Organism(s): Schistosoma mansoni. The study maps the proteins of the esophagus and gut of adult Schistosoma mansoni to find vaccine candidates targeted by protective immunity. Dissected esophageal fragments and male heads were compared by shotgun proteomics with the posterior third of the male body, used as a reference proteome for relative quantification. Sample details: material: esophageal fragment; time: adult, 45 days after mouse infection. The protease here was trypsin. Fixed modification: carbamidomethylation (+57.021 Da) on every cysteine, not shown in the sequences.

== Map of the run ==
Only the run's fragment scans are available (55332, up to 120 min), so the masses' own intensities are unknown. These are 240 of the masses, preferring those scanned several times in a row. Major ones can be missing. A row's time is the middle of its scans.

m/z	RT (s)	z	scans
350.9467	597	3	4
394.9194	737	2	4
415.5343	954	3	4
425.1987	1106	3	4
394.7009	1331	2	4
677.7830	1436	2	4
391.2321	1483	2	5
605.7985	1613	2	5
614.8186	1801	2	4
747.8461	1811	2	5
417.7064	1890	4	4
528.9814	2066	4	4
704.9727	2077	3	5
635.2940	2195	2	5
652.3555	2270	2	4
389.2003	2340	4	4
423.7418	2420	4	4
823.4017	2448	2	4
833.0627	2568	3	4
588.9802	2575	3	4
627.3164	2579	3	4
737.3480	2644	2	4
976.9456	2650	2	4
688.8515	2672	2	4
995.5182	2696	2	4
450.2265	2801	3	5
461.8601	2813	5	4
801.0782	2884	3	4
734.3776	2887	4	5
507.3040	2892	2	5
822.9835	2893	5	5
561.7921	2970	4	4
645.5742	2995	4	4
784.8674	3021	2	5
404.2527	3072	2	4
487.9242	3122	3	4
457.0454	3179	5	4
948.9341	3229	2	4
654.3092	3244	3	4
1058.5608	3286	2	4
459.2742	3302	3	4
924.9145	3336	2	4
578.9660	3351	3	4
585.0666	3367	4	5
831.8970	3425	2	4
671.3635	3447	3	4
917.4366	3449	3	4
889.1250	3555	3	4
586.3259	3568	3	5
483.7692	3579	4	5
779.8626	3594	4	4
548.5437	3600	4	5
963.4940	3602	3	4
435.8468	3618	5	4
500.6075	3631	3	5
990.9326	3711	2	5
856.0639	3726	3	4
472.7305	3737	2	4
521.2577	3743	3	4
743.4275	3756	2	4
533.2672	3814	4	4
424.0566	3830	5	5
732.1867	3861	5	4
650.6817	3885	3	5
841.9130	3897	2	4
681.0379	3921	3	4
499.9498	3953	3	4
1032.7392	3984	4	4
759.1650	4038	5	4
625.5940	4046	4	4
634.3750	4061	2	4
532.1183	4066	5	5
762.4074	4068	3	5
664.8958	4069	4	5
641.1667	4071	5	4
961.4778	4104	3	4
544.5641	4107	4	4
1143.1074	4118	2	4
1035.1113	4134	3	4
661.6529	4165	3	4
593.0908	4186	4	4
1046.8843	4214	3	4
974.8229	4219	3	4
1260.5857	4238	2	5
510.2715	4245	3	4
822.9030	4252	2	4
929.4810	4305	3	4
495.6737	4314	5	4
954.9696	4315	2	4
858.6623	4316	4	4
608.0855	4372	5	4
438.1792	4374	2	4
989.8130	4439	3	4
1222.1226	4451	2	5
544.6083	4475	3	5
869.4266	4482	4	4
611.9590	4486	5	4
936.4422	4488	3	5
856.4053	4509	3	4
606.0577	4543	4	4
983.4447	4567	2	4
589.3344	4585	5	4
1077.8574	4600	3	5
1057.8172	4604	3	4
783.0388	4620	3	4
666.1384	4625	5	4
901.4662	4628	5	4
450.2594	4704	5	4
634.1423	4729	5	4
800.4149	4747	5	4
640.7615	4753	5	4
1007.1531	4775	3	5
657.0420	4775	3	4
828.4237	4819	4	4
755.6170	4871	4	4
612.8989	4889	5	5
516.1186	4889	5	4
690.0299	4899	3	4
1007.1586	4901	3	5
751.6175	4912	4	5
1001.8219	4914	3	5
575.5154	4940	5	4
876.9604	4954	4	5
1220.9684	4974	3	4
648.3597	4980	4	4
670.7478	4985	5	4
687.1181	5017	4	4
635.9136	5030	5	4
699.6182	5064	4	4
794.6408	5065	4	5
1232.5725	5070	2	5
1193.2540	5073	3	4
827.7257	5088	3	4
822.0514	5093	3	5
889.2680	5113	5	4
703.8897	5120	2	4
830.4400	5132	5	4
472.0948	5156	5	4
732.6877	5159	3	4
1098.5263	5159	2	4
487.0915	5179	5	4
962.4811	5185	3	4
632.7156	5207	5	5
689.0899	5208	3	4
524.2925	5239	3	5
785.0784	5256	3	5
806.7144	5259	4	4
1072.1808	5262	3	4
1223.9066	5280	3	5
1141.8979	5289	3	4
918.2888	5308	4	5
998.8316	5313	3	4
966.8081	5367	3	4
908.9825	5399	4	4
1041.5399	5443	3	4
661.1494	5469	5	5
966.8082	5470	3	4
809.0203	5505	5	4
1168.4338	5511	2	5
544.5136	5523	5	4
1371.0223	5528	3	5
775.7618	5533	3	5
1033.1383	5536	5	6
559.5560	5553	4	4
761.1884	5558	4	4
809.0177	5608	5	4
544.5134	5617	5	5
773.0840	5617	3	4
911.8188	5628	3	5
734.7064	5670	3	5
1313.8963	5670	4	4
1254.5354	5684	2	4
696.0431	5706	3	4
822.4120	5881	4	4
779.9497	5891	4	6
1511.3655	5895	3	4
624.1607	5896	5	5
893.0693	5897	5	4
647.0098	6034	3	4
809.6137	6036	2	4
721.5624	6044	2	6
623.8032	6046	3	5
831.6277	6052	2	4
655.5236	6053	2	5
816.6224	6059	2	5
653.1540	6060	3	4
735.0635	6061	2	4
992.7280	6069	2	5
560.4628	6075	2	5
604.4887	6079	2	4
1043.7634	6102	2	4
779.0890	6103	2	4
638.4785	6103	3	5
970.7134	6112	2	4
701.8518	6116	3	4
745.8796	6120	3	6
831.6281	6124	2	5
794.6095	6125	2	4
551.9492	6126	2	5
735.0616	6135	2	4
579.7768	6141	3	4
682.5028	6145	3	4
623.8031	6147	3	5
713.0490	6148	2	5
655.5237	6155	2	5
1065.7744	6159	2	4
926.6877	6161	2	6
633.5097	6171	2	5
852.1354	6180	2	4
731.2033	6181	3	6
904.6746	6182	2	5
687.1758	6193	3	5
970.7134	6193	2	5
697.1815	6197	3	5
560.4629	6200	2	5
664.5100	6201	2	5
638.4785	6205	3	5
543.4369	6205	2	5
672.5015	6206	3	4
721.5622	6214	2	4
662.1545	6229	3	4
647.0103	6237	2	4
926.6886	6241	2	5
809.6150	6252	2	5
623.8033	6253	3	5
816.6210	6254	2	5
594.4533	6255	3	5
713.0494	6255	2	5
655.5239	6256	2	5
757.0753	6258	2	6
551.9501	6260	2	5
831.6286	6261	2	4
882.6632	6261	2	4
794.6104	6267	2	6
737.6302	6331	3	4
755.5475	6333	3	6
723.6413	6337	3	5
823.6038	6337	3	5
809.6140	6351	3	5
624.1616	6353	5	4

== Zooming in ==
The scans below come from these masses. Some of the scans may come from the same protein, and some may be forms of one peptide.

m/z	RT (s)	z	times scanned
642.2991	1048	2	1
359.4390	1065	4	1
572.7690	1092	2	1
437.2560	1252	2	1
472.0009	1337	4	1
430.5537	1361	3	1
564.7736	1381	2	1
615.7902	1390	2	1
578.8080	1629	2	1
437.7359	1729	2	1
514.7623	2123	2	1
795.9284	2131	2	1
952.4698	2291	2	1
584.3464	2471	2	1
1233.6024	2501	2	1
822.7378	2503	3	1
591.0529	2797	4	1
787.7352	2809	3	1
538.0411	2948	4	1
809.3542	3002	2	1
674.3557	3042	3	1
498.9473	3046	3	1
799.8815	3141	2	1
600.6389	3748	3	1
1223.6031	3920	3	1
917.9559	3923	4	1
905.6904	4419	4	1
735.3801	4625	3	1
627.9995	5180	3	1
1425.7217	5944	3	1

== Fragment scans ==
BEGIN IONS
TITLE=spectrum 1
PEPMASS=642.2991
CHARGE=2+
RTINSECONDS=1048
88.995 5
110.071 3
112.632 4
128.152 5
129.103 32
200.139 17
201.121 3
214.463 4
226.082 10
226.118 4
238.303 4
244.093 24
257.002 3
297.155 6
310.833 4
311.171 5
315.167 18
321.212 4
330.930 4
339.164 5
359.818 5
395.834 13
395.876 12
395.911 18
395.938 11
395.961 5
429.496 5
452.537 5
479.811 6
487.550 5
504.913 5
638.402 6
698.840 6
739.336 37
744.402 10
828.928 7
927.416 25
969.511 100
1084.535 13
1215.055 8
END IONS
What it could be:
#1 ENITSPGGHDEK (probable)
Assigned peaks: [(739.34, "y_7"), (129.10, "y_1-H2O"), (927.42, "y_9"), (244.09, "b_2"), (226.08, "b_2-H2O"), (339.16, "b_3-H2O"), (110.07, "imm H")]

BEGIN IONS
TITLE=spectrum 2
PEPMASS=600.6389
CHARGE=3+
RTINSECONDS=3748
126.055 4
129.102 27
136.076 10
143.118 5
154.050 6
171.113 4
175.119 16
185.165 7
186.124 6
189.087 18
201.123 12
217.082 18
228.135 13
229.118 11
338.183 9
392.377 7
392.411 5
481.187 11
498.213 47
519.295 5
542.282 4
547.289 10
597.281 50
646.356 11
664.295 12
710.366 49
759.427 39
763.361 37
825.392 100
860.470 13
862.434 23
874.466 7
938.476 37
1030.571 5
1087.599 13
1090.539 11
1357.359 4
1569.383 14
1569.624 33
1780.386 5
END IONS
What it could be:
#1 SEFGKDVVIDLVCYR (secure)
Assigned peaks: [(825.39, "y_6"), (597.28, "y_4"), (710.37, "y_5"), (498.21, "y_3"), (763.36, "b_7"), (938.48, "y_7"), (862.43, "b_8"), (189.09, "a_2"), (217.08, "b_2"), (175.12, "y_1"), (664.30, "b_6"), (201.12, "int ID-CO"), (481.19, "y_3-NH3"), (1090.54, "b_10"), (229.12, "int ID"), (136.08, "imm Y"), (338.18, "y_2"), (186.12, "int GK")]

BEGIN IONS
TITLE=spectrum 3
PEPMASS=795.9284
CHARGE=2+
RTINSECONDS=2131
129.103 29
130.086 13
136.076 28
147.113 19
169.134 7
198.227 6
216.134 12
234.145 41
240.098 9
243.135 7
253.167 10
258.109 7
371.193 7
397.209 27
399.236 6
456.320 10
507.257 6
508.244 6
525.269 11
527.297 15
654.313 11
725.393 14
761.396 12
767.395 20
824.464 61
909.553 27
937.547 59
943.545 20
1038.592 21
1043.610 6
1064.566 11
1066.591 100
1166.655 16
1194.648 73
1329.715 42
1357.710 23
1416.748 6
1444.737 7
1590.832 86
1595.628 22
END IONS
What it could be:
#1 IREQPTVLEQYSK (secure)
Assigned peaks: [(1066.59, "b_9"), (1194.65, "b_10"), (824.46, "b_7"), (937.55, "b_8"), (1329.72, "a_11"), (234.15, "y_2"), (129.10, "y_1-H2O"), (136.08, "imm Y"), (909.55, "a_8"), (397.21, "y_3"), (1357.71, "b_11"), (1038.59, "a_9"), (767.40, "y_6"), (147.11, "y_1"), (1166.66, "a_10"), (527.30, "b_4"), (725.39, "b_6"), (130.09, "y_1-NH3"), (216.13, "y_2-H2O"), (1064.57, "y_9"), (525.27, "y_4"), (654.31, "y_5"), (253.17, "b_2-NH3"), (240.10, "int EQ-H2O"), (1444.74, "b_12"), (243.14, "int LE"), (258.11, "int EQ"), (371.19, "int LEQ"), (399.24, "b_3"), (1416.75, "a_12"), (508.24, "y_4-NH3"), (507.26, "y_4-H2O")]

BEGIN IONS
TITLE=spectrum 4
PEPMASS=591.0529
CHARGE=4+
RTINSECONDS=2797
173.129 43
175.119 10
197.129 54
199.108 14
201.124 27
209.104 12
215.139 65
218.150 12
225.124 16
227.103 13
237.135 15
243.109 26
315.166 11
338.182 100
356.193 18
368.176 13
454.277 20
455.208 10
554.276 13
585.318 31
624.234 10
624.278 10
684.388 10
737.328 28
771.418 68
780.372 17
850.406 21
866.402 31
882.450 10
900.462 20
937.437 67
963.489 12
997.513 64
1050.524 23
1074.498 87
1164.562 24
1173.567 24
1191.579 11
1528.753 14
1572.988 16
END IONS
What it could be:
#1 VTNSLILHANADDPESVMHVAK (probable)
Assigned peaks: [(771.42, "y_7"), (997.51, "y_9"), (173.13, "a_2"), (585.32, "y_5"), (201.12, "b_2"), (454.28, "y_4"), (900.46, "y_8"), (368.18, "int VMH"), (218.15, "y_2"), (315.17, "b_3"), (882.45, "y_8-H2O"), (455.21, "int SVMH"), (684.39, "y_6")]

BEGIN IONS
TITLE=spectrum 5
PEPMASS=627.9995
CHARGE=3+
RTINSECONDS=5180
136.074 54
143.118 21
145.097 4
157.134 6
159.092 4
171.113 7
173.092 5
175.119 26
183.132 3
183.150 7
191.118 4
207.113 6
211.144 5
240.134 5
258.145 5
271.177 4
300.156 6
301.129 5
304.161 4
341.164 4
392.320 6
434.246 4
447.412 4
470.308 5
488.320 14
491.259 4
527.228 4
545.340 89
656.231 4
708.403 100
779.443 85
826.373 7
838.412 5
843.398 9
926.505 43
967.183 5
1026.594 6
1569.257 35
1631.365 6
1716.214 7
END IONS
What it could be:
#1 TANWALGELFAYGSLLR (secure)
Assigned peaks: [(708.40, "y_6"), (545.34, "y_5"), (779.44, "y_7"), (136.07, "imm Y"), (926.51, "y_8"), (175.12, "y_1"), (143.12, "int LG-CO"), (488.32, "y_4"), (843.40, "b_8"), (826.37, "b_8-NH3"), (171.11, "int LG"), (300.16, "int LGE"), (301.13, "int NW"), (240.13, "int GSL-H2O"), (470.31, "y_4-H2O"), (173.09, "b_2"), (258.15, "int GSL"), (527.23, "b_5-NH3"), (271.18, "y_2-NH3"), (159.09, "imm W"), (145.10, "a_2")]

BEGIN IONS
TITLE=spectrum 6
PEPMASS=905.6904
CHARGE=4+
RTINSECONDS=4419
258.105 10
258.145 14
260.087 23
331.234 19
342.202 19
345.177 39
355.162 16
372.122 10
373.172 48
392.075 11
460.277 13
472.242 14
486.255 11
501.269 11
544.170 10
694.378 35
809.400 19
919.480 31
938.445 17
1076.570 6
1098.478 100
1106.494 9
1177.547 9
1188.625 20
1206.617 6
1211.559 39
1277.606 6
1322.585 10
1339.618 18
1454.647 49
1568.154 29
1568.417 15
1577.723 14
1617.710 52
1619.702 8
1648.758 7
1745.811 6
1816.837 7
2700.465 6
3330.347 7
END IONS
What it could be:
#1 LIDSGIVTEQEFKDEVAKYDQICEDAYELAK (probable)
Assigned peaks: [(1098.48, "y_9"), (1617.71, "y_13"), (1454.65, "y_12"), (373.17, "int KDE"), (1211.56, "y_10"), (694.38, "y_6"), (260.09, "int DSG"), (809.40, "y_7"), (331.23, "y_3"), (342.20, "b_3"), (1339.62, "y_11"), (938.45, "y_8"), (355.16, "int KDE-H2O"), (258.15, "int SGI"), (472.24, "int KDEV"), (460.28, "y_4"), (486.26, "b_5"), (1322.59, "y_11-NH3"), (1816.84, "y_15"), (1745.81, "y_14")]

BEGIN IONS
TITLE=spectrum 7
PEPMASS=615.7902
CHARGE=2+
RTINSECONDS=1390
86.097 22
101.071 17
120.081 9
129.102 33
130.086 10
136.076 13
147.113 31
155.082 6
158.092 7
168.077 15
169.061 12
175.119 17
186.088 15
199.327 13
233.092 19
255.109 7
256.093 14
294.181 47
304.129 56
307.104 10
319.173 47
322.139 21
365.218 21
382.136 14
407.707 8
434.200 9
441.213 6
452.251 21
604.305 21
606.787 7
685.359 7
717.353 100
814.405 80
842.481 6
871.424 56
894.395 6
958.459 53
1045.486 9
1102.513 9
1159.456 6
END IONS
What it could be:
#1 QGSSGPP[Oxidation]GLDGSR (probable)
Assigned peaks: [(717.35, "y_7"), (814.41, "y_8"), (871.42, "y_9"), (958.46, "y_10"), (319.17, "y_3"), (86.10, "imm L/I"), (604.31, "y_6"), (175.12, "y_1"), (101.07, "a_1"), (186.09, "b_2"), (168.08, "b_2-H2O"), (256.09, "b_3-NH3"), (169.06, "b_2-NH3"), (434.20, "y_4"), (1102.51, "y_12"), (1045.49, "y_11"), (407.71, "y_8++"), (606.79, "precursor-H2O++"), (255.11, "b_3-H2O"), (158.09, "a_2"), (894.40, "b_10-H2O"), (155.08, "int GP")]

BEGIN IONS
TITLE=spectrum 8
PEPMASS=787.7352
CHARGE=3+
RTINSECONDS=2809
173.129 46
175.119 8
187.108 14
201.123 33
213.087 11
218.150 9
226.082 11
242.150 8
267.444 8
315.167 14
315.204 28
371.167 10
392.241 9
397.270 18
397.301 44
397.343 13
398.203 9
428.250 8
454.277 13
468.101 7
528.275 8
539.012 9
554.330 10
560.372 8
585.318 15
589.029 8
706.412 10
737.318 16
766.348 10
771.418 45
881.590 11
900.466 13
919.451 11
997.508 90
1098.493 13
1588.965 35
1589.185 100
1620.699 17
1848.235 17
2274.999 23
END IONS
The same neutral mass as scan 4, at another charge and at about the same time. The peaks in common include scan 4's b_2, b_3, y_2, y_4, y_5, y_7, y_8 and y_9.
What it could be:
#1 VTNSLILHANADDPESVMHVAK (probable)
Assigned peaks: [(997.51, "y_9"), (173.13, "a_2"), (771.42, "y_7"), (201.12, "b_2"), (585.32, "y_5"), (315.17, "b_3"), (900.47, "y_8"), (454.28, "y_4"), (218.15, "y_2"), (428.25, "int NSLI")]

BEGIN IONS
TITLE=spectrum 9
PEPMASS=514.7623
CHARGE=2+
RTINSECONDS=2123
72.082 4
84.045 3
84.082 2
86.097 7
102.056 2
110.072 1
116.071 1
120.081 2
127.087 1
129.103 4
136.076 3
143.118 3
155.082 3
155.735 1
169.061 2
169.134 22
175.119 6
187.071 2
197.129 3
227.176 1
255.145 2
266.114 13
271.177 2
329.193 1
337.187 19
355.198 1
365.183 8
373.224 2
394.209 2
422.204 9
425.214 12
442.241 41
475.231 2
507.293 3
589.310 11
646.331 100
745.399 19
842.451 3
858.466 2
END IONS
What it could be:
#1 EGPVGFP[Oxidation]GPR (probable)
Assigned peaks: [(646.33, "y_6"), (442.24, "y_4"), (169.13, "int PV-CO"), (745.40, "y_7"), (266.11, "b_3-H2O"), (425.21, "y_4-NH3"), (589.31, "y_5"), (422.20, "b_5-H2O"), (365.18, "b_4-H2O"), (175.12, "y_1"), (72.08, "imm V"), (197.13, "int PV"), (155.08, "int GP"), (842.45, "y_8"), (84.05, "imm E-H2O"), (169.06, "b_2-H2O"), (120.08, "imm F"), (187.07, "b_2"), (102.06, "a_1"), (255.15, "y_2-NH3"), (127.09, "int GP-CO"), (329.19, "y_3")]

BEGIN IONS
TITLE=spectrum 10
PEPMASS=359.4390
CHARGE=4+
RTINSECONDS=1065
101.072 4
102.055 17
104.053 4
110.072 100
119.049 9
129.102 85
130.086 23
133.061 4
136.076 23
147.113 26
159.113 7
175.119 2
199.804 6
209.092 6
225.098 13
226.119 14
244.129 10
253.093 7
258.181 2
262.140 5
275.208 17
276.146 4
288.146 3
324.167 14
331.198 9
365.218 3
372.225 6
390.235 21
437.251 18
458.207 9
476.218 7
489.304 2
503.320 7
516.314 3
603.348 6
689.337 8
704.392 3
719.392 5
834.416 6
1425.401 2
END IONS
What it could be:
#1 HSVLHDQEVDKK (secure)
Assigned peaks: [(110.07, "imm H"), (129.10, "y_1-H2O"), (147.11, "y_1"), (130.09, "y_1-NH3"), (390.24, "y_3"), (437.25, "b_4"), (275.21, "y_2"), (102.06, "imm E"), (324.17, "b_3"), (225.10, "b_2"), (244.13, "int DK"), (689.34, "b_6"), (253.09, "int HD"), (372.23, "y_3-H2O"), (101.07, "imm Q"), (489.30, "y_4"), (258.18, "y_2-NH3")]

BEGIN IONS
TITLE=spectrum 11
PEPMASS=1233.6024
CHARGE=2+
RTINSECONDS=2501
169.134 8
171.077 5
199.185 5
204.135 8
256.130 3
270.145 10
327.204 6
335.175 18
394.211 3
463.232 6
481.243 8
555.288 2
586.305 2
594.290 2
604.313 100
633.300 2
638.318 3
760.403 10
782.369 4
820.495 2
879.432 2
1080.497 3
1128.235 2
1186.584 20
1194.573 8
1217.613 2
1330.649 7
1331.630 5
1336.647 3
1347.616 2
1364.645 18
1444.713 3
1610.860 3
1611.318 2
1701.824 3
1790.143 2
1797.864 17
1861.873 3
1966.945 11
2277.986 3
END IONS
What it could be:
#1 TGPVGSP[Oxidation]GPP[Oxidation]GSLGSP[Oxidation]GQQGVP[Oxidation]GVMGK (outside chance)
#2 TGPVGSP[Oxidation]GP[Oxidation]PGSLGSP[Oxidation]GQQGVP[Oxidation]GVMGK (outside chance)
The fragments leave the site open.
Assigned peaks (top candidate): [(604.31, "y_6"), (1186.58, "y_12"), (335.18, "y_3"), (270.15, "int GVP[Oxidation]"), (760.40, "y_8"), (481.24, "b_6-H2O"), (204.14, "y_2"), (1330.65, "y_14"), (171.08, "int P[Oxidation]G"), (256.13, "b_3"), (394.21, "b_5-H2O"), (594.29, "b_7-H2O")]

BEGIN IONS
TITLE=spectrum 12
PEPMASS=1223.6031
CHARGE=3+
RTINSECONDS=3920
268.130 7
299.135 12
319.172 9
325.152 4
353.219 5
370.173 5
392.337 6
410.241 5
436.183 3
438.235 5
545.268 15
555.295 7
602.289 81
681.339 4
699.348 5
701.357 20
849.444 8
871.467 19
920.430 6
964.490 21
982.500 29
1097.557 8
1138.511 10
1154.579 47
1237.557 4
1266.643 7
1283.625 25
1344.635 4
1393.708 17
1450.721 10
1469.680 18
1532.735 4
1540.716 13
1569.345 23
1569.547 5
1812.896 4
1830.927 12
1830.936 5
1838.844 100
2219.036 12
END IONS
What it could be:
#1 GPFGPVGSP[Oxidation]GLP[Oxidation]GIQGPP[Oxidation]GLP[Oxidation]GQAGEEGPEGLVGPEGSR (outside chance)
Assigned peaks: [(1838.84, "y_19"), (602.29, "y_6"), (1154.58, "y_12"), (982.50, "b_11"), (1283.63, "y_13"), (964.49, "b_11-H2O"), (701.36, "y_7"), (871.47, "y_9"), (1469.68, "y_15"), (1393.71, "b_15"), (545.27, "y_5"), (1540.72, "y_16"), (2219.04, "y_23"), (299.14, "int P[Oxidation]GQ"), (1450.72, "b_16"), (319.17, "y_3"), (1097.56, "y_11"), (555.30, "b_6"), (268.13, "int GPP[Oxidation]"), (699.35, "b_8"), (370.17, "int P[Oxidation]GQA"), (1830.94, "b_20"), (325.15, "int GPP[Oxidation]G"), (681.34, "b_8-H2O")]

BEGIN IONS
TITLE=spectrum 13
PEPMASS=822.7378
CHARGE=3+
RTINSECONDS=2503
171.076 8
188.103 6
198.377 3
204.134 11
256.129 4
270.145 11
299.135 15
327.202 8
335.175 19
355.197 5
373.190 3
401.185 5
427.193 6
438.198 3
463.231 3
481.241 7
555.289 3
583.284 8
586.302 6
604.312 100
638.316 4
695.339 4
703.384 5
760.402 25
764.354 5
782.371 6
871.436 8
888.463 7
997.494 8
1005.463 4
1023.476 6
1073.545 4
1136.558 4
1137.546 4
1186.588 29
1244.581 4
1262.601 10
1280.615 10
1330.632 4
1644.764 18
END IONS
What it could be:
#1 TGPVGSP[Oxidation]GP[Oxidation]PGSLGSP[Oxidation]GQQGVP[Oxidation]GVMGK (uncertain)
#2 TGPVGSP[Oxidation]GPP[Oxidation]GSLGSP[Oxidation]GQQGVP[Oxidation]GVMGK (outside chance)
The fragments leave the site open.
Assigned peaks (top candidate): [(604.31, "y_6"), (1186.59, "y_12"), (760.40, "y_8"), (335.18, "y_3"), (299.14, "int P[Oxidation]GQ"), (204.13, "y_2"), (270.15, "int GVP[Oxidation]"), (1280.62, "b_15"), (1262.60, "b_15-H2O"), (871.44, "y_9-NH3"), (327.20, "a_4"), (583.28, "int P[Oxidation]GQQGV"), (171.08, "int P[Oxidation]G"), (481.24, "b_6-H2O"), (888.46, "y_9"), (782.37, "b_9"), (1023.48, "b_12"), (427.19, "int P[Oxidation]GQQ"), (355.20, "b_4"), (764.35, "b_9-H2O"), (703.38, "y_7"), (401.19, "int P[Oxidation]GVM"), (1073.55, "y_11"), (256.13, "b_3"), (1005.46, "b_12-H2O"), (1330.63, "y_14"), (1136.56, "b_13"), (438.20, "int P[Oxidation]GP[Oxidation]PG")]

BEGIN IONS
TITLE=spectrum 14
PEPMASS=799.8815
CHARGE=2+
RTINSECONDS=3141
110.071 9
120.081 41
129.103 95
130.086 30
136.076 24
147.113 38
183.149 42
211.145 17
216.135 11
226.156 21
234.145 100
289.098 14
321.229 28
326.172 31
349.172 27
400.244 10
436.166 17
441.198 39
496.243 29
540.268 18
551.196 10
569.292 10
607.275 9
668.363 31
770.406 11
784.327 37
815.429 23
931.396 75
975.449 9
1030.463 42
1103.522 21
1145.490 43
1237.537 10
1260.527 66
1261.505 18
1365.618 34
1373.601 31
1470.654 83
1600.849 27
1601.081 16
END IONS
What it could be:
#1 KPLDDVFCQFDSK (secure)
Assigned peaks: [(234.15, "y_2"), (129.10, "y_1-H2O"), (1470.65, "y_12"), (931.40, "y_7"), (1260.53, "y_10"), (1145.49, "y_9"), (183.15, "int PL-CO"), (1030.46, "y_8"), (120.08, "imm F"), (441.20, "int PLDD"), (147.11, "y_1"), (784.33, "y_6"), (1365.62, "b_11"), (1373.60, "y_11"), (668.36, "b_6"), (326.17, "b_6-NH3++"), (130.09, "y_1-NH3"), (496.24, "y_4"), (321.23, "b_3-H2O"), (349.17, "y_3"), (815.43, "b_7"), (226.16, "b_2"), (1103.52, "b_9"), (540.27, "int PLDDV"), (211.15, "int PL"), (436.17, "int FCQ"), (289.10, "int CQ"), (216.14, "y_2-H2O"), (569.29, "b_5"), (607.28, "y_5-NH3"), (975.45, "b_8")]

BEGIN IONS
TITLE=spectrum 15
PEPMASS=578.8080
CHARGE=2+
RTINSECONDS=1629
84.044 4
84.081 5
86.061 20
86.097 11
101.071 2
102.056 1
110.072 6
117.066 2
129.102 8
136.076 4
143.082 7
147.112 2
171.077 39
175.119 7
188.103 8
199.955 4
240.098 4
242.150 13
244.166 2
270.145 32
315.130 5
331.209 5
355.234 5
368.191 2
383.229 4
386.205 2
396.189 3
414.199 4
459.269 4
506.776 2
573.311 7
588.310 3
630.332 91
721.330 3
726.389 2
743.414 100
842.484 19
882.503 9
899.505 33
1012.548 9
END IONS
What it could be:
#1 GSP[Oxidation]GVLGNQGVR (probable)
Assigned peaks: [(743.41, "y_7"), (630.33, "y_6"), (171.08, "int P[Oxidation]G"), (899.51, "y_9"), (270.15, "int P[Oxidation]GV"), (842.48, "y_8"), (86.10, "imm L/I"), (1012.55, "y_10"), (573.31, "y_5"), (143.08, "int P[Oxidation]G-CO"), (175.12, "y_1"), (331.21, "y_3"), (315.13, "b_4"), (84.04, "imm Q-NH3"), (414.20, "b_5"), (383.23, "int P[Oxidation]GVL"), (240.10, "b_3-H2O"), (459.27, "y_4"), (396.19, "b_5-H2O"), (726.39, "y_7-NH3"), (386.21, "a_5"), (101.07, "imm Q"), (117.07, "a_2"), (506.78, "y_10++")]

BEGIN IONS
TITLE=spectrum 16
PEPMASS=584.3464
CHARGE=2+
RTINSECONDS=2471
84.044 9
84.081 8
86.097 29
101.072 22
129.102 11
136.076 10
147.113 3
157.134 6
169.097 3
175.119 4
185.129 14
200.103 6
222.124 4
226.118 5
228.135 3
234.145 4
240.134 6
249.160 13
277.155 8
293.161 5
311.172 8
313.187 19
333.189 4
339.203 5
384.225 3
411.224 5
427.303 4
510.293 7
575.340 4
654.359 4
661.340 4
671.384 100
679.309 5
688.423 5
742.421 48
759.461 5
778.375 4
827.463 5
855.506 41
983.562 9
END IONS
What it could be:
#1 LAQLAPQITGR (secure)
Assigned peaks: [(671.38, "y_6"), (742.42, "y_7"), (855.51, "y_8"), (86.10, "imm L/I"), (101.07, "imm Q"), (313.19, "b_3"), (185.13, "b_2"), (84.04, "imm Q-NH3"), (983.56, "y_9"), (157.13, "a_2"), (200.10, "int AQ"), (339.20, "int PQI"), (226.12, "int PQ"), (575.34, "precursor-H2O++"), (654.36, "y_6-NH3"), (333.19, "y_3"), (175.12, "y_1"), (169.10, "int AP"), (384.23, "int AQLA")]

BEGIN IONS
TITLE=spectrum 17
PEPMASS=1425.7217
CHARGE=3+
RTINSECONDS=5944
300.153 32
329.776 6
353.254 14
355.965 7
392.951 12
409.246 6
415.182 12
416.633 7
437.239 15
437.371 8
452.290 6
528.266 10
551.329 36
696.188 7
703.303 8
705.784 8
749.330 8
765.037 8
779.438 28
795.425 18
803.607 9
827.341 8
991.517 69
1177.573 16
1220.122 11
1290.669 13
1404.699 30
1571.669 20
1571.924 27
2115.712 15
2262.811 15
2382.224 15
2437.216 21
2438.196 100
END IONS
What it could be:
#1 IADLDPLGILSADLDDSIPPELSLSFYNLGEPDLDKTFR (probable)
Assigned peaks: [(2438.20, "y_21"), (991.52, "y_8"), (551.33, "y_4"), (300.15, "b_3"), (1404.70, "y_12"), (779.44, "y_6"), (795.43, "b_8"), (1177.57, "y_10"), (437.24, "int IPPE"), (1290.67, "y_11"), (415.18, "int ADLD"), (528.27, "b_5")]

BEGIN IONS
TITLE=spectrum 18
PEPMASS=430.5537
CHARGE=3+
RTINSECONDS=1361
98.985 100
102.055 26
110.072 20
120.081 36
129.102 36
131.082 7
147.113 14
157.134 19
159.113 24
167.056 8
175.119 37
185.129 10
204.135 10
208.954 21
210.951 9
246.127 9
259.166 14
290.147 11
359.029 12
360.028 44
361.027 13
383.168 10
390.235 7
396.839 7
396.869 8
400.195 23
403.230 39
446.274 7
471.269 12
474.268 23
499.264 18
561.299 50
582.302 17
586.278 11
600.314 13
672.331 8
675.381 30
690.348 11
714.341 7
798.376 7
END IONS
What it could be:
#1 QRDVTESAIDR (secure)
Assigned peaks: [(561.30, "y_5"), (403.23, "y_3"), (175.12, "y_1"), (102.06, "imm E"), (474.27, "y_4"), (400.20, "b_3"), (499.26, "b_4"), (582.30, "b_5-H2O"), (600.31, "b_5"), (471.27, "a_4"), (290.15, "y_2"), (690.35, "y_6"), (383.17, "b_3-NH3"), (672.33, "y_6-H2O"), (798.38, "b_7-H2O")]

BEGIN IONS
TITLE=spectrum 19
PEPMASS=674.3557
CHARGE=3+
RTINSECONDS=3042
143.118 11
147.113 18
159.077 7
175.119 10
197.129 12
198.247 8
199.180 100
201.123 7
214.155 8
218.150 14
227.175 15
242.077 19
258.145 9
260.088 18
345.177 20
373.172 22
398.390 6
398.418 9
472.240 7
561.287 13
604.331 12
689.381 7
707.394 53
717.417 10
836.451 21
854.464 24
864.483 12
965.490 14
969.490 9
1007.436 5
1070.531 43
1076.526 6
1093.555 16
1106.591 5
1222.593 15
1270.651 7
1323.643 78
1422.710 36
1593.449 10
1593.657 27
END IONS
What it could be:
#1 LIDSGIVTEQEFKDEVAK (secure)
Assigned peaks: [(199.18, "a_2"), (1323.64, "y_11"), (1422.71, "y_12"), (373.17, "int KDE"), (836.45, "y_7"), (242.08, "int DSG-H2O"), (260.09, "int DSG"), (147.11, "y_1"), (1093.56, "y_9"), (1222.59, "y_10"), (227.18, "b_2"), (218.15, "y_2"), (965.49, "y_8"), (561.29, "y_5"), (258.15, "int SGI"), (689.38, "y_6"), (201.12, "y_2-NH3"), (472.24, "int KDEV"), (1076.53, "y_9-NH3")]
Further peaks fit a co-eluting peptide: SANFSENSLTDFPANIHR, charge 3, m/z 673.99; its peaks: b_2 159.08, y_1 175.12, y_6 707.39, y_7 854.46, y_8 969.49, y_9 1070.53, y_11 1270.65

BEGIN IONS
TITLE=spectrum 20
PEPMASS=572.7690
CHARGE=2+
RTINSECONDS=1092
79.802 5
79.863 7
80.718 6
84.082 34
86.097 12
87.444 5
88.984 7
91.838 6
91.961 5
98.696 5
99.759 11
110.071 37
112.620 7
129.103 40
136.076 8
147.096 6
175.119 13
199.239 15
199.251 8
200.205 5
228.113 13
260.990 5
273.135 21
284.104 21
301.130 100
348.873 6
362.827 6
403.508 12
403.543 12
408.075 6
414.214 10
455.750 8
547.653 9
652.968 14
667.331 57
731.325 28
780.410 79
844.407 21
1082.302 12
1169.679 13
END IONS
What it could be:
#1 YHLGM[Oxidation]SHQR (probable)
Assigned peaks: [(301.13, "b_2"), (780.41, "y_7-CH4SO"), (667.33, "y_6-CH4SO"), (110.07, "imm H"), (731.33, "y_6"), (273.14, "a_2"), (844.41, "y_7"), (175.12, "y_1"), (86.10, "imm L/I"), (414.21, "b_3"), (136.08, "imm Y")]

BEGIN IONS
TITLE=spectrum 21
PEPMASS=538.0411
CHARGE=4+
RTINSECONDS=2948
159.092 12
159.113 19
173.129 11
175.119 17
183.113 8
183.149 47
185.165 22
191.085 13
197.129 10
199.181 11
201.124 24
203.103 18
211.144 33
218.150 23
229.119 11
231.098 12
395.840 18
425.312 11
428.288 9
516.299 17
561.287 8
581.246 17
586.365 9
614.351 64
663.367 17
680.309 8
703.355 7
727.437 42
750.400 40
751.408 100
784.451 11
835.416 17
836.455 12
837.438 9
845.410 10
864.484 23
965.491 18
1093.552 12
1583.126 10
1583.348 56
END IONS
Compared with scan 19, this peptide measures about 128.09 Da heavier. Recurring here: that scan's y_2, y_5, y_7, y_8 and y_9.
What it could be:
#1 KLIDSGIVTEQEFKDEVAK (probable)
Assigned peaks: [(614.35, "b_6"), (727.44, "b_7"), (201.12, "y_2-NH3"), (218.15, "y_2"), (159.11, "y_3++"), (965.49, "y_8"), (1093.55, "y_9"), (836.46, "y_7"), (561.29, "y_5")]
Further peaks fit a co-eluting peptide: HRDGDVVGDFPMLR, charge 3, m/z 538.60; its peaks: y_1 175.12, y_4 516.30, b_5 581.25, y_5 663.37, b_6 680.31, y_7 835.42

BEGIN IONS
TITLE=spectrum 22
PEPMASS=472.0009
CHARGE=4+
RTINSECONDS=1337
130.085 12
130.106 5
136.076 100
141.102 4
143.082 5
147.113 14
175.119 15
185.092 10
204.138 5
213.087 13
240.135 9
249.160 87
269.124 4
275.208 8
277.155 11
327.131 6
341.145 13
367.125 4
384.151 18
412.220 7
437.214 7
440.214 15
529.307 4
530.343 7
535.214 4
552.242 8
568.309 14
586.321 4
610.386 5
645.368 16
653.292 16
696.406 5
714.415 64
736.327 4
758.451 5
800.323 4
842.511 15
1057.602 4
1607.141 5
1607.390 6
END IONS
What it could be:
#1 YIPDNGPASQKPENVKK (probable)
Assigned peaks: [(136.08, "imm Y"), (249.16, "a_2"), (714.42, "y_6"), (384.15, "int PDNG"), (440.21, "int IPDN"), (842.51, "y_7"), (147.11, "y_1"), (568.31, "int PENVK"), (213.09, "int PD"), (341.15, "int PEN"), (130.09, "y_1-NH3"), (277.16, "b_2"), (185.09, "int PD-CO"), (275.21, "y_2"), (552.24, "int PDNGPA"), (327.13, "int PDN"), (696.41, "y_6-H2O"), (1057.60, "y_9"), (529.31, "y_9++"), (269.12, "int NGP")]

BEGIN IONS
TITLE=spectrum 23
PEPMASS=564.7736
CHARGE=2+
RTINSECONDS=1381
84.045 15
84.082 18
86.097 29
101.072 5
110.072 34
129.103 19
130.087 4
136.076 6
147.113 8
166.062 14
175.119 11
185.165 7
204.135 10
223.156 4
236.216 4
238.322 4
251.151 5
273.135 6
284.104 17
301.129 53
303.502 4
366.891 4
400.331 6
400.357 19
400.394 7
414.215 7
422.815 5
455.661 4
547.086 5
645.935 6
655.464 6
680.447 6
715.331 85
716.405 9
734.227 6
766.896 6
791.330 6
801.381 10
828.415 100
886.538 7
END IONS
Relative to scan 20, this peptide measures about 15.99 Da lighter. The peaks in common include that scan's b_2, b_3 and y_1. Shifted by that mass: that scan's y_6 to 715.33, y_7 to 828.42.
What it could be:
#1 YHLGMSHQR (probable)
Assigned peaks: [(828.42, "y_7"), (715.33, "y_6"), (301.13, "b_2"), (110.07, "imm H"), (86.10, "imm L/I"), (84.05, "imm Q-NH3"), (175.12, "y_1"), (414.22, "b_3"), (273.14, "a_2"), (136.08, "imm Y"), (251.15, "int HL"), (101.07, "imm Q"), (223.16, "int HL-CO")]

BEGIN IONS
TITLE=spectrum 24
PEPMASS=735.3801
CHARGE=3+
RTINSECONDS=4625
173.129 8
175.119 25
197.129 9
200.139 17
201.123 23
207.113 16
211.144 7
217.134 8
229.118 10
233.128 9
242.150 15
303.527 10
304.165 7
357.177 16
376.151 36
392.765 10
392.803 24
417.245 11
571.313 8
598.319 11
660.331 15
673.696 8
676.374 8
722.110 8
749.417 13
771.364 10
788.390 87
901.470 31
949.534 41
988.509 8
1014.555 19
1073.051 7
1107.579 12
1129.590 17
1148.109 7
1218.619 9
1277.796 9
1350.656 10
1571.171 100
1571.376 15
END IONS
What it could be:
#1 VEQLTPFPYDLIQQDLER (secure)
Assigned peaks: [(788.39, "y_6"), (376.15, "int PYD"), (901.47, "y_7"), (175.12, "y_1"), (201.12, "a_2"), (1014.56, "y_8"), (1129.59, "y_9"), (357.18, "b_3"), (660.33, "y_5"), (242.15, "int QL"), (417.25, "y_3"), (229.12, "b_2"), (771.36, "y_6-NH3"), (571.31, "b_5"), (988.51, "y_16++"), (304.17, "y_2")]

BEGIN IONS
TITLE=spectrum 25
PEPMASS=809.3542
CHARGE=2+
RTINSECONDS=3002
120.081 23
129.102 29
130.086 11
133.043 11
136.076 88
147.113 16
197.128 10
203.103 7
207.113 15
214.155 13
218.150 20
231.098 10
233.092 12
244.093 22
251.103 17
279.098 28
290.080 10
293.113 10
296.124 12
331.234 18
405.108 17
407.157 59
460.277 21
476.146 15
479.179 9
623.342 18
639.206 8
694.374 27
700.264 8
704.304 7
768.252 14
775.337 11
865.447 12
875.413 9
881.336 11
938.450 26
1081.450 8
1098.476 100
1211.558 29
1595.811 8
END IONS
Against scan 6, the neutral mass is about 2002.04 Da lighter. Shared peaks include scan 6's y_3, y_4, y_6, y_8, y_9 and y_10.
What it could be:
#1 YDQICEDAYELAK (probable)
Assigned peaks: [(1098.48, "y_9"), (136.08, "imm Y"), (407.16, "b_3"), (129.10, "y_1-H2O"), (1211.56, "y_10"), (279.10, "b_2"), (694.37, "y_6"), (938.45, "y_8"), (244.09, "int DQ"), (460.28, "y_4"), (218.15, "y_2"), (331.23, "y_3"), (623.34, "y_5"), (251.10, "a_2"), (405.11, "int CED"), (147.11, "y_1"), (476.15, "int CEDA"), (133.04, "imm C(cam)"), (130.09, "y_1-NH3"), (293.11, "int YE"), (290.08, "int CE"), (479.18, "int EDAY"), (1081.45, "y_9-NH3")]

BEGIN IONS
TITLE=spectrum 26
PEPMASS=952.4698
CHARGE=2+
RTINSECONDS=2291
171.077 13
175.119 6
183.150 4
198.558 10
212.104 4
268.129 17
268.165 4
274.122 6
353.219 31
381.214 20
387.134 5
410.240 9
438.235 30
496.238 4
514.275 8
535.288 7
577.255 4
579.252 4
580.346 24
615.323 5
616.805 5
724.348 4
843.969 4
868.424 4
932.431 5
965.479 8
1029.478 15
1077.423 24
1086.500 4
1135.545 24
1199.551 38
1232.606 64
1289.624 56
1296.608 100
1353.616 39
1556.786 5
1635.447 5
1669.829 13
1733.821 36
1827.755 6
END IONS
What it could be:
#1 GLP[Oxidation]GPLGPP[Oxidation]GPP[Oxidation]GM[Oxidation]TGPQGR (favoured)
#2 GLPGP[Oxidation]LGPP[Oxidation]GPP[Oxidation]GM[Oxidation]TGPQGR (outside chance)
The fragments leave the site open.
Assigned peaks (top candidate): [(1296.61, "y_13"), (1232.61, "y_13-CH4SO"), (1289.62, "b_14"), (1353.62, "y_14"), (1199.55, "y_12"), (1733.82, "y_18"), (438.24, "b_5"), (1135.55, "y_12-CH4SO"), (381.21, "int LP[Oxidation]GP"), (268.13, "int P[Oxidation]GP"), (1029.48, "y_10"), (171.08, "int P[Oxidation]G"), (1669.83, "y_18-CH4SO"), (410.24, "a_5"), (514.28, "y_5"), (965.48, "y_10-CH4SO"), (535.29, "int P[Oxidation]GPLGP"), (175.12, "y_1"), (932.43, "y_9"), (1556.79, "y_17-CH4SO"), (615.32, "y_6"), (1086.50, "y_11"), (868.42, "y_9-CH4SO"), (268.17, "int GPL")]

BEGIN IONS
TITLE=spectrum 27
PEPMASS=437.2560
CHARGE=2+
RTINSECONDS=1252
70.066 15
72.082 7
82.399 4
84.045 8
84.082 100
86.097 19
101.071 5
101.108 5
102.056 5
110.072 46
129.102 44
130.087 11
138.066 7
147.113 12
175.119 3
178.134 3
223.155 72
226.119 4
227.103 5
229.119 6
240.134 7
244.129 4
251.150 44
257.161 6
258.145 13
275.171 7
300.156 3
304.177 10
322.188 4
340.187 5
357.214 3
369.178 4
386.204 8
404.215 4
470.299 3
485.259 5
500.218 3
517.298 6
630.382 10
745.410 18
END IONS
What it could be:
#1 KDLLEQK (secure)
Assigned peaks: [(84.08, "imm K-NH3"), (129.10, "y_1-H2O"), (86.10, "imm L/I"), (745.41, "y_6"), (258.15, "y_2-NH3"), (147.11, "y_1"), (130.09, "y_1-NH3"), (630.38, "y_5"), (386.20, "y_3-H2O"), (84.05, "imm E-H2O"), (275.17, "y_2"), (257.16, "y_2-H2O"), (517.30, "y_4"), (102.06, "imm E"), (340.19, "b_3-NH3"), (101.07, "imm Q"), (227.10, "b_2-NH3"), (101.11, "a_1"), (226.12, "b_2-H2O"), (244.13, "b_2"), (404.22, "y_3"), (357.21, "b_3"), (470.30, "b_4")]

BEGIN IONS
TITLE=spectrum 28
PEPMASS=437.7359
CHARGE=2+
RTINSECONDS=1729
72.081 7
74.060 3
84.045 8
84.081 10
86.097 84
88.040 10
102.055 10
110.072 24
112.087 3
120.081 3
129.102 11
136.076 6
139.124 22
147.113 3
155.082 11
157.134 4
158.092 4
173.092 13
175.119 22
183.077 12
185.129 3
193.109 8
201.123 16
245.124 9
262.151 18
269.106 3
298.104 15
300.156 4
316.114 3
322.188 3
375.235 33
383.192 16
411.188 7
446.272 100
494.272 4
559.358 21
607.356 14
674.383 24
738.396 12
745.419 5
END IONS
What it could be:
#1 EADIAISR (secure)
Assigned peaks: [(446.27, "y_4"), (86.10, "imm L/I"), (375.24, "y_3"), (674.38, "y_6"), (175.12, "y_1"), (559.36, "y_5"), (262.15, "y_2"), (201.12, "int IS"), (298.10, "b_3-H2O"), (173.09, "a_2"), (183.08, "b_2-H2O"), (102.06, "a_1"), (88.04, "imm D"), (245.12, "y_2-NH3"), (84.05, "imm E-H2O"), (411.19, "b_4-H2O"), (745.42, "y_7"), (158.09, "y_1-NH3"), (300.16, "int ADI"), (157.13, "int IA-CO"), (185.13, "int IA"), (316.11, "b_3"), (112.09, "imm R-NH3")]

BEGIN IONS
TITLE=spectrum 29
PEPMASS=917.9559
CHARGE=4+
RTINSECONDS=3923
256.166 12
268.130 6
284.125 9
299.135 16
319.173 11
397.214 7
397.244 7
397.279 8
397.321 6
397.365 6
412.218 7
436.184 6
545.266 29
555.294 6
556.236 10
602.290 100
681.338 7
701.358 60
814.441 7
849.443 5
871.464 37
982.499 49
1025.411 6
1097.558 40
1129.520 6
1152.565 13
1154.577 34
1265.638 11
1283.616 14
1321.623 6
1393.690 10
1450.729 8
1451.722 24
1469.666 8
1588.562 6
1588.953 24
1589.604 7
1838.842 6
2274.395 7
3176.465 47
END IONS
What it could be:
#1 GPFGPVGSP[Oxidation]GLP[Oxidation]GIQGPP[Oxidation]GLP[Oxidation]GQAGEEGPEGLVGPEGSR (outside chance)
Assigned peaks: [(602.29, "y_6"), (701.36, "y_7"), (982.50, "b_11"), (1097.56, "y_11"), (871.46, "y_9"), (1154.58, "y_12"), (545.27, "y_5"), (299.14, "int P[Oxidation]GQ"), (1283.62, "y_13"), (1152.57, "b_13"), (319.17, "y_3"), (1265.64, "b_14"), (556.24, "int P[Oxidation]GQAGE"), (1393.69, "b_15"), (284.13, "int EGP"), (1450.73, "b_16"), (1469.67, "y_15"), (397.24, "int LP[Oxidation]GI"), (681.34, "b_8-H2O"), (412.22, "int P[Oxidation]GIQ"), (814.44, "y_8"), (268.13, "int GPP[Oxidation]"), (1129.52, "y_24-H2O++"), (555.29, "b_6"), (1838.84, "y_19")]

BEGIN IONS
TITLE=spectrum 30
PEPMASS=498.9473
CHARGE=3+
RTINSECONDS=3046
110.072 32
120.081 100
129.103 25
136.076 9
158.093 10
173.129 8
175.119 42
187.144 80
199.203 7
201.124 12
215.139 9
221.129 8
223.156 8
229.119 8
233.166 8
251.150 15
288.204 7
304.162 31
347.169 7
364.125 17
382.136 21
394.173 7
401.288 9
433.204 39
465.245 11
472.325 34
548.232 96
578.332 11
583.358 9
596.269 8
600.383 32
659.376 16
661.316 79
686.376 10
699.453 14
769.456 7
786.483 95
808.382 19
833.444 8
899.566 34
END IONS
What it could be:
#1 TIEDHLSVQAIIR (secure)
Assigned peaks: [(786.48, "y_7"), (187.14, "a_2"), (175.12, "y_1"), (899.57, "y_8"), (472.33, "y_4"), (110.07, "imm H"), (600.38, "y_5"), (382.14, "int EDH"), (364.13, "int EDH-H2O"), (251.15, "int HL"), (699.45, "y_6"), (201.12, "int LS"), (158.09, "y_1-NH3"), (215.14, "b_2"), (401.29, "y_3"), (583.36, "y_5-NH3"), (596.27, "b_5"), (223.16, "int HL-CO"), (173.13, "int LS-CO"), (769.46, "y_7-NH3"), (288.20, "y_2")]
Further peaks fit a co-eluting peptide: VKDLETFLDEER, charge 3, m/z 498.59; its peaks: y_2 304.16, y_3 433.20, y_4 548.23, y_5 661.32, b_6 686.38, y_6 808.38, b_7 833.44

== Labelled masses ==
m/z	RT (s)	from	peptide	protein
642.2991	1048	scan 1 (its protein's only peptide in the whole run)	ENITSPGGHDEK	Alpha N-terminal protein methyltransferase 1 (A0A5K4F2C4) (rests on one peptide)
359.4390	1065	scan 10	HSVLHDQEVDKK	2-oxoglutarate dehydrogenase complex component E1 (A0A3Q0KF78)
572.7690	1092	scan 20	YHLGM[Oxidation]SHQR	2-oxoglutarate dehydrogenase complex component E1 (A0A3Q0KF78)
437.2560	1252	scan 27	KDLLEQK	2-oxoglutarate dehydrogenase complex component E1 (A0A3Q0KF78)
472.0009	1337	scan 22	YIPDNGPASQKPENVKK	2-oxoglutarate dehydrogenase complex component E1 (A0A3Q0KF78)
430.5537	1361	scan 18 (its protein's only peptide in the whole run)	QRDVTESAIDR	Calcium load-activated calcium channel (A0A3Q0KV56) (rests on one peptide)
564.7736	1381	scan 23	YHLGMSHQR	2-oxoglutarate dehydrogenase complex component E1 (A0A3Q0KF78)
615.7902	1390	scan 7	QGSSGPP[Oxidation]GLDGSR	Fibrillar collagen NC1 domain-containing protein (A0A3Q0KUI3)
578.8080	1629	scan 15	GSP[Oxidation]GVLGNQGVR	Fibrillar collagen NC1 domain-containing protein (A0A3Q0KUI3)
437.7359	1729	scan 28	EADIAISR	2-oxoglutarate dehydrogenase complex component E1 (A0A3Q0KF78)
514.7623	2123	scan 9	EGPVGFP[Oxidation]GPR	Fibrillar collagen NC1 domain-containing protein (A0A3Q0KUI3)
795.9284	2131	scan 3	IREQPTVLEQYSK	2-oxoglutarate dehydrogenase complex component E1 (A0A3Q0KF78)
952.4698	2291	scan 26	GLP[Oxidation]GPLGPP[Oxidation]GPP[Oxidation]GM[Oxidation]TGPQGR (uncertain)	Fibrillar collagen NC1 domain-containing protein (A0A3Q0KUI3), if the peptide is right
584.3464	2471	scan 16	LAQLAPQITGR	2-oxoglutarate dehydrogenase complex component E1 (A0A3Q0KF78)
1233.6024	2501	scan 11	TGPVGSP[Oxidation]GPP[Oxidation]GSLGSP[Oxidation]GQQGVP[Oxidation]GVMGK (only a guess)	Fibrillar collagen NC1 domain-containing protein (A0A3Q0KUI3), if the peptide is right
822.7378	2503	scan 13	TGPVGSP[Oxidation]GP[Oxidation]PGSLGSP[Oxidation]GQQGVP[Oxidation]GVMGK (only a guess)	Fibrillar collagen NC1 domain-containing protein (A0A3Q0KUI3), if the peptide is right
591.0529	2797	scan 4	VTNSLILHANADDPESVMHVAK	2-oxoglutarate dehydrogenase complex component E1 (A0A3Q0KF78)
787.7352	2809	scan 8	VTNSLILHANADDPESVMHVAK	2-oxoglutarate dehydrogenase complex component E1 (A0A3Q0KF78)
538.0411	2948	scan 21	KLIDSGIVTEQEFKDEVAK	2-oxoglutarate dehydrogenase complex component E1 (A0A3Q0KF78)
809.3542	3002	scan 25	YDQICEDAYELAK	2-oxoglutarate dehydrogenase complex component E1 (A0A3Q0KF78)
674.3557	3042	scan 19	LIDSGIVTEQEFKDEVAK	2-oxoglutarate dehydrogenase complex component E1 (A0A3Q0KF78)
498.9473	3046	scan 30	TIEDHLSVQAIIR	2-oxoglutarate dehydrogenase complex component E1 (A0A3Q0KF78)
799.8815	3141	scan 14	KPLDDVFCQFDSK	2-oxoglutarate dehydrogenase complex component E1 (A0A3Q0KF78)
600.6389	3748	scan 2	SEFGKDVVIDLVCYR	2-oxoglutarate dehydrogenase complex component E1 (A0A3Q0KF78)
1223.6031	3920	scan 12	GPFGPVGSP[Oxidation]GLP[Oxidation]GIQGPP[Oxidation]GLP[Oxidation]GQAGEEGPEGLVGPEGSR (only a guess)	Fibrillar collagen NC1 domain-containing protein (A0A3Q0KUI3), if the peptide is right
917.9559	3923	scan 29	GPFGPVGSP[Oxidation]GLP[Oxidation]GIQGPP[Oxidation]GLP[Oxidation]GQAGEEGPEGLVGPEGSR (only a guess)	Fibrillar collagen NC1 domain-containing protein (A0A3Q0KUI3), if the peptide is right
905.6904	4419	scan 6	LIDSGIVTEQEFKDEVAKYDQICEDAYELAK	2-oxoglutarate dehydrogenase complex component E1 (A0A3Q0KF78)
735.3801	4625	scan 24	VEQLTPFPYDLIQQDLER	2-oxoglutarate dehydrogenase complex component E1 (A0A3Q0KF78)
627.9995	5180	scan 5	TANWALGELFAYGSLLR	2-oxoglutarate dehydrogenase complex component E1 (A0A3Q0KF78)
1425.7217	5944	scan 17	IADLDPLGILSADLDDSIPPELSLSFYNLGEPDLDKTFR	2-oxoglutarate dehydrogenase complex component E1 (A0A3Q0KF78)

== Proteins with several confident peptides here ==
- Scans 2, 3, 4, 5, 6, 8, 10, 14, 16, 17, 19, 20, 21, 22, 23, 24, 25, 27, 28 and 30: 18 peptides of 2-oxoglutarate dehydrogenase complex component E1 (A0A3Q0KF78). These scans cover residues 93-103, 111-123, 132-170, 307-319, 332-340, 450-471, 478-492, 513-557, 622-645, 666-677, 862-878 and 900-925 of its 1001 residues.
- Scans 7, 9 and 15: 3 peptides of Fibrillar collagen NC1 domain-containing protein (A0A3Q0KUI3). These scans cover residues 400-412, 766-775 and 839-850 of its 1674 residues. Scans 11, 12, 13, 26 and 29 may belong here too.